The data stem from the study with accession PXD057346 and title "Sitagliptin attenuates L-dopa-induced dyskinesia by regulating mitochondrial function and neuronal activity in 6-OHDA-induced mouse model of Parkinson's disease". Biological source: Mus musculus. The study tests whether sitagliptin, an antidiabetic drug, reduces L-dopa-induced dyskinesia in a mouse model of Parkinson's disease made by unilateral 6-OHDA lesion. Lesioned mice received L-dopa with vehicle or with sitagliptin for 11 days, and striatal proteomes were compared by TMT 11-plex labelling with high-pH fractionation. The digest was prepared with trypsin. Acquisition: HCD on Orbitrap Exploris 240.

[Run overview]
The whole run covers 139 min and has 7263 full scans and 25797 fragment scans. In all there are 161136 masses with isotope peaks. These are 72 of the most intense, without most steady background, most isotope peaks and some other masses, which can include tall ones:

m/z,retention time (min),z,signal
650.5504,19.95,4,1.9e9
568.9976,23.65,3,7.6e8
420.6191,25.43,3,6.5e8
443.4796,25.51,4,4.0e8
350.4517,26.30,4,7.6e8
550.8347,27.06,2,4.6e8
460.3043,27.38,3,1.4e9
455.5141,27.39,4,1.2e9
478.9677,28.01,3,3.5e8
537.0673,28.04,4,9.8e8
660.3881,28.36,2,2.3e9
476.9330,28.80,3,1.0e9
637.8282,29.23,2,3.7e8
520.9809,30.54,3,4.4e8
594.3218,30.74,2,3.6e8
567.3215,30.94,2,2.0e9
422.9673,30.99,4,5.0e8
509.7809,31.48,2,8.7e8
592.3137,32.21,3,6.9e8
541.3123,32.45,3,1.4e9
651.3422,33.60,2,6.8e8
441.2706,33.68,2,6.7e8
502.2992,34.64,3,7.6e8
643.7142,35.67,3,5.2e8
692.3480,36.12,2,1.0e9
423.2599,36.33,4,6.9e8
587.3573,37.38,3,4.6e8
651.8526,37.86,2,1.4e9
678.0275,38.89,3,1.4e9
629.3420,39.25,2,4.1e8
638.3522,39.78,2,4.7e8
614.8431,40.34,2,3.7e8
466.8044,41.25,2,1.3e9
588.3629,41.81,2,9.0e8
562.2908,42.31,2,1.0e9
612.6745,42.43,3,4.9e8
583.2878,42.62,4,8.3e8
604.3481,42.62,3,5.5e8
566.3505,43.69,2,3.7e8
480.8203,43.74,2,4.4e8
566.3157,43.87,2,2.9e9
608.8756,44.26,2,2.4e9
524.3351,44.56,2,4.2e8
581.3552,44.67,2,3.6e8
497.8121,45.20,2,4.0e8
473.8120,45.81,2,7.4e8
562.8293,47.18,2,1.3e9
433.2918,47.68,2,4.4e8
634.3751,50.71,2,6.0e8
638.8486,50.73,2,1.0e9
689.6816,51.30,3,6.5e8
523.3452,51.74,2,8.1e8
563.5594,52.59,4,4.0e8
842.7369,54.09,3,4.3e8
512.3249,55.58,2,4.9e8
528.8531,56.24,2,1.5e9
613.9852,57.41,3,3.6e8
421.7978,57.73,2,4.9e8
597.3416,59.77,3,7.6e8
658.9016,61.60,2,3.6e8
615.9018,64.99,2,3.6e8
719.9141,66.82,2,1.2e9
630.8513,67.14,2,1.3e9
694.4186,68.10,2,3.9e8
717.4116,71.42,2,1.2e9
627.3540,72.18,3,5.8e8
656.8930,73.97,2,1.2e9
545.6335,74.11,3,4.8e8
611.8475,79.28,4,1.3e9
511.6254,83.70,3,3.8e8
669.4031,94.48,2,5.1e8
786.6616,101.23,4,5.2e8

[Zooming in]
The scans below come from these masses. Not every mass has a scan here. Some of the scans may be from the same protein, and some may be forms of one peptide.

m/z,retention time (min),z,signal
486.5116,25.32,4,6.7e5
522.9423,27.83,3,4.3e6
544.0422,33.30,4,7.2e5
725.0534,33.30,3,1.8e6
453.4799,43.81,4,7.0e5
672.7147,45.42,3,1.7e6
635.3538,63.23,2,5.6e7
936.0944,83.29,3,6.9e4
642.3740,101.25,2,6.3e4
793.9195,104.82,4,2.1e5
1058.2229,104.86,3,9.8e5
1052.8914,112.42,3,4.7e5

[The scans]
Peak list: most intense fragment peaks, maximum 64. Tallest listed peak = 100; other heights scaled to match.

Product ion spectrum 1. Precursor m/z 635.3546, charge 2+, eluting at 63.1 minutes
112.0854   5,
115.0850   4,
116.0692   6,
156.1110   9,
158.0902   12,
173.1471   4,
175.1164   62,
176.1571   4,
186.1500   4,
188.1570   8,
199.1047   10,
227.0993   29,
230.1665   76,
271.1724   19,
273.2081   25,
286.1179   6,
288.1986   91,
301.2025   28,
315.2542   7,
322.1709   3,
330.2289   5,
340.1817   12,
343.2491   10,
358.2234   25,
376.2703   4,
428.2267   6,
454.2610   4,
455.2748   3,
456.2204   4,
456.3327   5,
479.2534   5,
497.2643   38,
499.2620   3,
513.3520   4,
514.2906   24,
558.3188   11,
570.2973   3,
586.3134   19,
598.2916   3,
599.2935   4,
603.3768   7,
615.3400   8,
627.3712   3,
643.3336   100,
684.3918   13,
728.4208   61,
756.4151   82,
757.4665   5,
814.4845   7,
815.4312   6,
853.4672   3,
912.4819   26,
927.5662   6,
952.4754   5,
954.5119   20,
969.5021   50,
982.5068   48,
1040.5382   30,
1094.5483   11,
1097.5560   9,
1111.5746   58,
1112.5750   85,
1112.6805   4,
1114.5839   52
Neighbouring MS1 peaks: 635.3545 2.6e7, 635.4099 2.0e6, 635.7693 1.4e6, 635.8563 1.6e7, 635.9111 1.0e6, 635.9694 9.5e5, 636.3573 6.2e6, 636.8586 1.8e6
Annotation: 112.0854 immonium R-NH3; 158.0902 y1-NH3; 175.1164 y1; 199.1047 int PE-CO; 227.0993 int PE; 230.1665 tag ion; 271.1724 y2-NH3; 273.2081 a1; 286.1179 int GPM; 288.1986 y2; 301.2025 b1; 322.1709 int LPE-H2O; 330.2289 a2; 340.1817 int LPE; 358.2234 b2; 455.2748 b3; 497.2643 y4-NH3; 514.2906 y4; 558.3188 a4; 586.3134 b4; 615.3400 a5; 627.3712 y5; 643.3336 b5; 684.3918 y6; 728.4208 a6; 756.4151 b6; 815.4312 y7; 853.4672 b7; 912.4819 y8; 952.4754 y9-NH3; 954.5119 a8; 969.5021 y9; 982.5068 b8
Peptide candidates:
#1 [+229.1629]-AGPMGLPEIR (confidence 99%)

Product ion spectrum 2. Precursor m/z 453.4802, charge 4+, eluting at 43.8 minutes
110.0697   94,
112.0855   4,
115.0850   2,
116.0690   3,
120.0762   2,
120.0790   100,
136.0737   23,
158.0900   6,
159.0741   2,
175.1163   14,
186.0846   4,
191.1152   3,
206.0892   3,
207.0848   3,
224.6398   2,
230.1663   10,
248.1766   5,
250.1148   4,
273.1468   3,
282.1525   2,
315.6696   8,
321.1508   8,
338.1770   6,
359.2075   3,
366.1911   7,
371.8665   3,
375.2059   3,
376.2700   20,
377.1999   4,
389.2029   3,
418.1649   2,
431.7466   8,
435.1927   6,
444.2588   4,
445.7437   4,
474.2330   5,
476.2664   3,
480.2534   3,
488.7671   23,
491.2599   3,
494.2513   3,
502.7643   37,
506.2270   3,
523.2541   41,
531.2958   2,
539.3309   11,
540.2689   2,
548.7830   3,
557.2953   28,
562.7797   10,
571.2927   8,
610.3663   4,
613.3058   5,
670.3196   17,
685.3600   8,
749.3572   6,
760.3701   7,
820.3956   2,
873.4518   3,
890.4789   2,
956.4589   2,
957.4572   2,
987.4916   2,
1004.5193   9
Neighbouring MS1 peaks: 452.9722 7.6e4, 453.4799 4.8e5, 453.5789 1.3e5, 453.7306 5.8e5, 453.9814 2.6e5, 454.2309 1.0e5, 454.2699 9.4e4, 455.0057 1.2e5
Annotation: 110.0697 immonium H; 112.0855 immonium R-NH3; 120.0790 immonium F; 136.0737 immonium Y; 158.0900 y1-NH3; 175.1163 y1; 186.0846 int AN; 230.1663 tag ion; 315.6696 b3++; 321.1508 y2-NH3; 338.1770 y2; 359.2075 b1; 389.2029 b4++; 435.1927 y3-NH3; 445.7437 b5++; 474.2330 b2; 494.2513 b6-NH3++; 502.7643 b6++; 506.2270 y4-NH3; 523.2541 y4; 531.2958 int RFLN; 562.7797 b7-NH3++; 571.2927 b7++; 613.3058 b3-NH3; 670.3196 y5; 760.3701 b4-NH3; 873.4518 b5-NH3; 890.4789 b5; 987.4916 b6-NH3; 1004.5193 b6
Peptide candidates:
#1 [+229.1629]-EDRFLNHFANYR (confidence 99%)

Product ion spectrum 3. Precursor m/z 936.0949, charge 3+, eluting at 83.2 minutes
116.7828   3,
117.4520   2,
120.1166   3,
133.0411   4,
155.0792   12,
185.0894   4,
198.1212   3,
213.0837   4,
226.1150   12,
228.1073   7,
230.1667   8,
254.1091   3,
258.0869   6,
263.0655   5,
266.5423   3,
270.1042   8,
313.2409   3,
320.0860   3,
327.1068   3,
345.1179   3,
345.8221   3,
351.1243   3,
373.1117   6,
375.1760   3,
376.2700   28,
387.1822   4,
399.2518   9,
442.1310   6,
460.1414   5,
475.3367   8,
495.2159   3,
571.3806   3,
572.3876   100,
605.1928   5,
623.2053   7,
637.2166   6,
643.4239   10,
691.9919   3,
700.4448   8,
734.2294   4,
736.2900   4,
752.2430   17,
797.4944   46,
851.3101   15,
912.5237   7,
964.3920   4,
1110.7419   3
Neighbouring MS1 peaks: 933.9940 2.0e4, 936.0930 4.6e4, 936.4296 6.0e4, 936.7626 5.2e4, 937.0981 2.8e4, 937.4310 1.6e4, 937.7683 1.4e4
Annotation: 133.0411 immonium C(cam); 155.0792 int GP; 185.0894 a2; 213.0837 b2; 226.1150 int PGA; 230.1667 tag ion; 258.0869 int PC[+57.0215]; 263.0655 int M[+15.9949]D; 270.1042 int DGP; 320.0860 int M[+15.9949]DG; 345.1179 a3; 373.1117 b3; 376.2700 y1; 387.1822 int ASDI; 399.2518 y6++; 442.1310 b4-H2O; 460.1414 b4; 475.3367 y2; 572.3876 y3; 605.1928 b5-H2O; 623.2053 b5; 637.2166 int PC[+57.0215]SYE; 643.4239 y4; 700.4448 y5; 734.2294 b6-H2O; 736.2900 int PC[+57.0215]SYEV; 752.2430 b6; 797.4944 y6; 851.3101 b7; 912.5237 y7; 964.3920 b8
Peptide candidates:
#1 DPC[+57.0215]SYEVLQASDIM[+15.9949]DGPDPGAPVK[+229.1629] (confidence 98%)

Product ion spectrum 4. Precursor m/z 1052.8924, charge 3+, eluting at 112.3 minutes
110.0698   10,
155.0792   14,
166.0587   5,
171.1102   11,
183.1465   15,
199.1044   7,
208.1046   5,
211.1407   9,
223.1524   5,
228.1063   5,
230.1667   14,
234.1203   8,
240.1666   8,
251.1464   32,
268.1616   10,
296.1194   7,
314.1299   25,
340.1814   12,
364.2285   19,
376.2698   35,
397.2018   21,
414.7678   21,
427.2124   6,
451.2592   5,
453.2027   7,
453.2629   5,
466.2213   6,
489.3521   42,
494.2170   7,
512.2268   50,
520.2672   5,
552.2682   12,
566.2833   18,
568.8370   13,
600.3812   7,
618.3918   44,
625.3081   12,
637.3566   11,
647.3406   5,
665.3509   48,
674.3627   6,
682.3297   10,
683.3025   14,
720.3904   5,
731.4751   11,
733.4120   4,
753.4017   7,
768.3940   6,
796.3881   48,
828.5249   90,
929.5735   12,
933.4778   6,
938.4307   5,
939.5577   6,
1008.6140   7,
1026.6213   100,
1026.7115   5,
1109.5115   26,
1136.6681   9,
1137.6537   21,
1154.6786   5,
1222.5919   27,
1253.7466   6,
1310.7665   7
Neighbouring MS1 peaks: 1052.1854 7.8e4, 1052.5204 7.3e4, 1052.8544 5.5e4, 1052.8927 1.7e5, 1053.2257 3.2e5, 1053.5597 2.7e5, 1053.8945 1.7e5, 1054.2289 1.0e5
Annotation: 110.0698 immonium H; 155.0792 int PG; 171.1102 int GL; 183.1465 int LP-CO; 199.1044 int PT; 211.1407 int LP; 223.1524 a2; 230.1667 tag ion; 251.1464 b2; 268.1616 int LPG; 296.1194 int PTD-H2O; 314.1299 int PTD; 340.1814 int PLE; 364.2285 b3; 376.2698 y1; 397.2018 int PGLE; 414.7678 y5++; 427.2124 int PTDL; 451.2592 b4; 453.2027 int HISD; 453.2629 int PLEL; 489.3521 y2; 512.2268 int PGLED; 566.2833 b5; 568.8370 y8-H2O++; 600.3812 y3-H2O; 618.3918 y3; 625.3081 int PGLEDL; 637.3566 a6; 647.3406 b6-H2O; 665.3509 b6; 731.4751 y4; 768.3940 a7; 796.3881 b7; 828.5249 y5; 929.5735 y6; 1008.6140 y7-H2O; 1026.6213 y7; 1109.5115 b10; 1136.6681 y8-H2O; 1137.6537 y8-NH3; 1154.6786 y8; 1222.5919 b11; 1253.7466 y9; 1310.7665 y10
Peptide candidates:
#1 IHISDVMPTDLPGLEDLGVQPTPLELK[+229.1629] (confidence 99%)

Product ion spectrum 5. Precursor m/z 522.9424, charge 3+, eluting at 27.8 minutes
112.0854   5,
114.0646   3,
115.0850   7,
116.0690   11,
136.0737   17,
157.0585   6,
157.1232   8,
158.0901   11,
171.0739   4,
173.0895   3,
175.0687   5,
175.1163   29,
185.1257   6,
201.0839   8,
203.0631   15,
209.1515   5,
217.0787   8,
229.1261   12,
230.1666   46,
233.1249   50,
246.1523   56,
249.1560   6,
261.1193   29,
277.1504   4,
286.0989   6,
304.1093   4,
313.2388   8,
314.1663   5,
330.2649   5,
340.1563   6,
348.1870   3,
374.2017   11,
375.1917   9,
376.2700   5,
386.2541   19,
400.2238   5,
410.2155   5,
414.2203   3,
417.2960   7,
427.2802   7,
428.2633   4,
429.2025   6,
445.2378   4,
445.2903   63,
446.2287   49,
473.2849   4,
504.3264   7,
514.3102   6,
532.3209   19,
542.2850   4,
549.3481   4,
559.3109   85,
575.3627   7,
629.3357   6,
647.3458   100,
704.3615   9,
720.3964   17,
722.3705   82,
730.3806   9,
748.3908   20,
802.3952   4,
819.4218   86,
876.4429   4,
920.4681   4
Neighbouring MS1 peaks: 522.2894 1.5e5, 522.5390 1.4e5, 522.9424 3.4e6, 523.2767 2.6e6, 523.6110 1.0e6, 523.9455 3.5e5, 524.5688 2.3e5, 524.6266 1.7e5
Annotation: 112.0854 immonium R-NH3; 136.0737 immonium Y; 158.0901 y1-NH3; 173.0895 int AE-CO; 175.0687 int SD-CO; 175.1163 y1; 185.1257 int LA; 201.0839 int AE; 203.0631 int SD; 217.0787 int DT; 229.1261 y2-NH3; 230.1666 tag ion; 233.1249 int PY-CO; 246.1523 y2; 249.1560 int YL-CO; 261.1193 int PY; 277.1504 int YL; 286.0989 int SDT-H2O; 304.1093 int SDT; 314.1663 int LAE; 348.1870 int YLA; 374.2017 int PYL; 375.1917 y3; 410.2155 y7++; 414.2203 b6-H2O++; 417.2960 a2; 427.2802 b2-H2O; 428.2633 b2-NH3; 429.2025 y4-NH3; 445.2378 int PYLA; 445.2903 b2; 446.2287 y4; 504.3264 a3; 514.3102 b3-H2O; 532.3209 b3; 542.2850 y5-NH3; 559.3109 y5; 629.3357 b4-H2O; 647.3458 b4; 704.3615 y6-H2O; 720.3964 a5; 722.3705 y6; 730.3806 b5-H2O; 748.3908 b5; 802.3952 y7-NH3; 819.4218 y7; 920.4681 y8
Peptide candidates:
#1 SK[+229.1629]SDTPYLAEAR (confidence 99%)

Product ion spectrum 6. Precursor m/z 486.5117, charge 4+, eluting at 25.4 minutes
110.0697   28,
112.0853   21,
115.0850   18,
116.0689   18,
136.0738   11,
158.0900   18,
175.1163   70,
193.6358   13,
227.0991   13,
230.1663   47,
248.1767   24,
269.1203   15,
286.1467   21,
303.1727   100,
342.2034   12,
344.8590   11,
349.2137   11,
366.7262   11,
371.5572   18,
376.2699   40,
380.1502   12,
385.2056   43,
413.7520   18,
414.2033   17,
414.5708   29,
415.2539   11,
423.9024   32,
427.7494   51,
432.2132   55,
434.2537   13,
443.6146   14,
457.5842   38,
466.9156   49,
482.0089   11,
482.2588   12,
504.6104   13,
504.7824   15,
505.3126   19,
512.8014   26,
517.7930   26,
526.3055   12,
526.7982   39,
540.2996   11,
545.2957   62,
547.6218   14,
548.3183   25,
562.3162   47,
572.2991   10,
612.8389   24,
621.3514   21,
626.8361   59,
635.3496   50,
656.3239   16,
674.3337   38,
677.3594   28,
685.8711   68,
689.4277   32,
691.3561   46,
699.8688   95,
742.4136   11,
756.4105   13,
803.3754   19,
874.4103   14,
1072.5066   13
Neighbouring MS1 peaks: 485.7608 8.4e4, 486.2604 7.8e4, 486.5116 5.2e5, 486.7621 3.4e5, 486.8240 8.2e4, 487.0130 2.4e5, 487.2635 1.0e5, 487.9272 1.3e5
Annotation: 112.0853 immonium R-NH3; 158.0900 y1-NH3; 175.1163 y1; 193.6358 b1++; 230.1663 tag ion; 286.1467 y2-NH3; 303.1727 y2; 414.2033 y3-H2O; 423.9024 b9+++; 427.7494 b5-NH3++; 432.2132 y3; 466.9156 b10+++; 482.0089 prec-H2O++++; 482.2588 prec-NH3++++; 504.6104 b11+++; 526.3055 b7-H2O++; 526.7982 b7-NH3++; 545.2957 y4; 547.6218 b12+++; 562.3162 b8-NH3++; 626.8361 b9-NH3++; 635.3496 b9++; 656.3239 y5-H2O; 674.3337 y5; 691.3561 b10-NH3++; 699.8688 b10++; 756.4105 b11++; 803.3754 y6; 874.4103 y7; 1072.5066 y9
Peptide candidates:
#1 [+229.1629]-RLSQR[+0.9840]PTAEELEQR (confidence 45%)
#2 [+229.1629]-RLSQ[+0.9840]RPTAEELEQR (confidence 40%)
#3 [+229.1629]-R[+0.9840]LSQRPTAEELEQR (confidence 10%)

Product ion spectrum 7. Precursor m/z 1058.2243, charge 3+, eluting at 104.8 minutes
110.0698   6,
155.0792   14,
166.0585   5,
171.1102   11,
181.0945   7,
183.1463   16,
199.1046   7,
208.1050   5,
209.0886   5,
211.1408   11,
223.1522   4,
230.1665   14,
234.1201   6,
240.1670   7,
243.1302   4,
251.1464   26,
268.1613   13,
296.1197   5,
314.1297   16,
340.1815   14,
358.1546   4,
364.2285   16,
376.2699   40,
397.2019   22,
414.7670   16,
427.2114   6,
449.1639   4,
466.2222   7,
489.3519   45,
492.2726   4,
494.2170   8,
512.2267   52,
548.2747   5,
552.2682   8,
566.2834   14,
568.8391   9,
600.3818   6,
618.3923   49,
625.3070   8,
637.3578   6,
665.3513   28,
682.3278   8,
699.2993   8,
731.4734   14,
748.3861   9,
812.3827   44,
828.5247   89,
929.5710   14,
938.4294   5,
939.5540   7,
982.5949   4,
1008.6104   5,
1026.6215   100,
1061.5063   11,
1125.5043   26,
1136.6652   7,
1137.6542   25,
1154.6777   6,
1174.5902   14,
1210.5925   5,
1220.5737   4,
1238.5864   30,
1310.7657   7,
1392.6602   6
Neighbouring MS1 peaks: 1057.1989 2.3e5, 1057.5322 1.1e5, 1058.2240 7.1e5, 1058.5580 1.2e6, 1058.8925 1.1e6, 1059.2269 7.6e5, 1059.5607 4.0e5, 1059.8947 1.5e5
Relative to scan 4, the neutral mass is about 16.00 Da heavier. Recurring here: scan 4's y3, y4, y5, y5++, y6, y7, y8 and y10. Moved by the same mass: scan 4's b7 to 812.3827, b10 to 1125.5043, b11 to 1238.5864.
Annotation: 110.0698 immonium H; 155.0792 int PG; 171.1102 int GL; 181.0945 int PT-H2O; 183.1463 int LP-CO; 199.1046 int PT; 211.1408 int LP; 223.1522 a2; 230.1665 tag ion; 243.1302 int LE; 251.1464 b2; 268.1613 int LPG; 296.1197 int PTD-H2O; 314.1297 int PTD; 340.1815 int PLE; 358.1546 int LED; 364.2285 b3; 376.2699 y1; 397.2019 int PGLE; 414.7670 y5++; 427.2114 int PTDL; 449.1639 int SDVM[+15.9949]; 489.3519 y2; 512.2267 int PGLED; 548.2747 b5-H2O; 566.2834 b5; 568.8391 y8-H2O++; 600.3818 y3-H2O; 618.3923 y3; 625.3070 int PGLEDL; 637.3578 a6; 665.3513 b6; 731.4734 y4; 748.3861 b7-CH4SO; 812.3827 b7; 828.5247 y5; 929.5710 y6; 1008.6104 y7-H2O; 1026.6215 y7; 1061.5063 b10-CH4SO; 1125.5043 b10; 1136.6652 y8-H2O; 1137.6542 y8-NH3; 1154.6777 y8; 1174.5902 b11-CH4SO; 1210.5925 a11; 1220.5737 b11-H2O; 1238.5864 b11; 1310.7657 y10; 1392.6602 b13
Peptide candidates:
#1 IHISDVM[+15.9949]PTDLPGLEDLGVQPTPLELK[+229.1629] (confidence 99%)

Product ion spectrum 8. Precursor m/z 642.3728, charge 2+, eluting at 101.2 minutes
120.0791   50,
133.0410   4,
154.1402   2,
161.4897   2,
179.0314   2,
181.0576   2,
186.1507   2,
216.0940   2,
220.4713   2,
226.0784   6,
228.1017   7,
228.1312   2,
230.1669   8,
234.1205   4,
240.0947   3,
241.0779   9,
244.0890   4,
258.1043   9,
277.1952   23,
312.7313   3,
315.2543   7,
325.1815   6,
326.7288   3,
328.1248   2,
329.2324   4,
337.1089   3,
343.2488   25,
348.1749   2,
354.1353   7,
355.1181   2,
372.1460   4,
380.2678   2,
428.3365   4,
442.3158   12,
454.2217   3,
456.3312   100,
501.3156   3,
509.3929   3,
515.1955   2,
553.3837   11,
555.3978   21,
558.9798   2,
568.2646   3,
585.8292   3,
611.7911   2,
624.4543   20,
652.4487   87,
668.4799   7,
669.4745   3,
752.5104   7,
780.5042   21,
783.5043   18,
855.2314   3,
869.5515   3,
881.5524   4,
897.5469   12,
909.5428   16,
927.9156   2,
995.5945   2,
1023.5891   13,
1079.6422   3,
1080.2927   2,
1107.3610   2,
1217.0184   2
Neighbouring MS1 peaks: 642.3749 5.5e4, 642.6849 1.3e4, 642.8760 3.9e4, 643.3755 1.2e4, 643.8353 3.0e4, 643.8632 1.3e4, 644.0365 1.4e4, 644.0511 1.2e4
Annotation: no assignments
Peptide candidates: unknown

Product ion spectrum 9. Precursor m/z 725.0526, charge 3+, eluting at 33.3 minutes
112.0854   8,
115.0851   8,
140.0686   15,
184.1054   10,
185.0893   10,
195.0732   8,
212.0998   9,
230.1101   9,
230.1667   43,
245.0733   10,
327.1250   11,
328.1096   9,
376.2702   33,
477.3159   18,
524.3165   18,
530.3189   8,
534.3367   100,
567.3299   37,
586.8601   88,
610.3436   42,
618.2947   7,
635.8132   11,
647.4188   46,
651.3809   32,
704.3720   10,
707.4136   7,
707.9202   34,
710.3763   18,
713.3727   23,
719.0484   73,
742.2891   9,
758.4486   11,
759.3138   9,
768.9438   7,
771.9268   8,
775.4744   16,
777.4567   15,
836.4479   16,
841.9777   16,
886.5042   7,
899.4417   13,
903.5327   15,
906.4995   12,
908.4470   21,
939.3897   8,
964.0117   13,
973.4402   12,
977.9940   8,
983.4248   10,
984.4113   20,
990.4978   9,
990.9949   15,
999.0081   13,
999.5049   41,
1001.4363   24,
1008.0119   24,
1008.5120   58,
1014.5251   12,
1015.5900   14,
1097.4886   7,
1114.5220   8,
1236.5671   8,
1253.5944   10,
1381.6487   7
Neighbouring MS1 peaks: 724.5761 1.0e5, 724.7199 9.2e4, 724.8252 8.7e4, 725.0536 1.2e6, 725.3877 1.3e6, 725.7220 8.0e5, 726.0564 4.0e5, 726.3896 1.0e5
Annotation: 112.0854 immonium R-NH3; 212.0998 b2-H2O; 230.1101 b2; 230.1667 tag ion; 245.0733 int DE; 327.1250 b3-H2O; 328.1096 b3-NH3; 376.2702 y1; 477.3159 y2; 530.3189 y7++; 534.3367 y3; 586.8601 y8++; 610.3436 y13+++; 635.8132 b10++; 647.4188 y4; 651.3809 y9++; 707.9202 y10++; 719.0484 prec-H2O+++; 742.2891 b6-NH3; 758.4486 y5-NH3; 759.3138 b6; 775.4744 y5; 777.4567 y11-NH3++; 841.9777 y12-NH3++; 886.5042 y6-NH3; 899.4417 b15++; 903.5327 y6; 906.4995 y13-NH3++; 964.0117 y14-NH3++; 973.4402 a8; 983.4248 b8-H2O; 984.4113 b8-NH3; 1001.4363 b8; 1014.5251 y15-NH3++; 1097.4886 b9-NH3; 1114.5220 b9; 1253.5944 b10-NH3; 1381.6487 b11-NH3
Peptide candidates:
#1 QTDEERLELRQQIGTK[+229.1629] (confidence 99%)

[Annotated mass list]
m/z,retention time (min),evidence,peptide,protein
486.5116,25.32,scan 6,[+229.1629]-RLSQR[+0.9840]PTAEELEQR (site uncertain),Phactr1 (or a close relative)
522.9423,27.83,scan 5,SK[+229.1629]SDTPYLAEAR,Phactr1
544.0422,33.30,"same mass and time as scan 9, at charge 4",QTDEERLELRQQIGTK[+229.1629],Phactr1
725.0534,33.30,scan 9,QTDEERLELRQQIGTK[+229.1629],Phactr1
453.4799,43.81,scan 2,[+229.1629]-EDRFLNHFANYR,Ndufa9
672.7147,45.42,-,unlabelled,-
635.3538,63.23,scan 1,[+229.1629]-AGPMGLPEIR,Phactr1
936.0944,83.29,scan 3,DPC[+57.0215]SYEVLQASDIM[+15.9949]DGPDPGAPVK[+229.1629],Phactr1
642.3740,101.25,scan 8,unlabelled,-
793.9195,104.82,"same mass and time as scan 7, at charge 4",IHISDVM[+15.9949]PTDLPGLEDLGVQPTPLELK[+229.1629],Ndufa9
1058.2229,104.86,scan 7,IHISDVM[+15.9949]PTDLPGLEDLGVQPTPLELK[+229.1629],Ndufa9
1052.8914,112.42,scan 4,IHISDVMPTDLPGLEDLGVQPTPLELK[+229.1629],Ndufa9

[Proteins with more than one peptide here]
- Scans 1, 3, 5, 6 and 9: 5 peptides of Phosphatase and actin regulator 1 (Phactr1, Q2M3X8). These scans cover residues 65-76, 205-228, 354-363, 446-461 and 465-478 of its 580 residues. 1 of the peptides could also come from a close relative.
- Scans 2, 4 and 7: 2 peptides of NADH dehydrogenase [ubiquinone] 1 alpha subcomplex subunit 9, mitochondrial (Ndufa9, Q9DC69). These scans cover residues 210-221 and 322-348 of its 377 residues.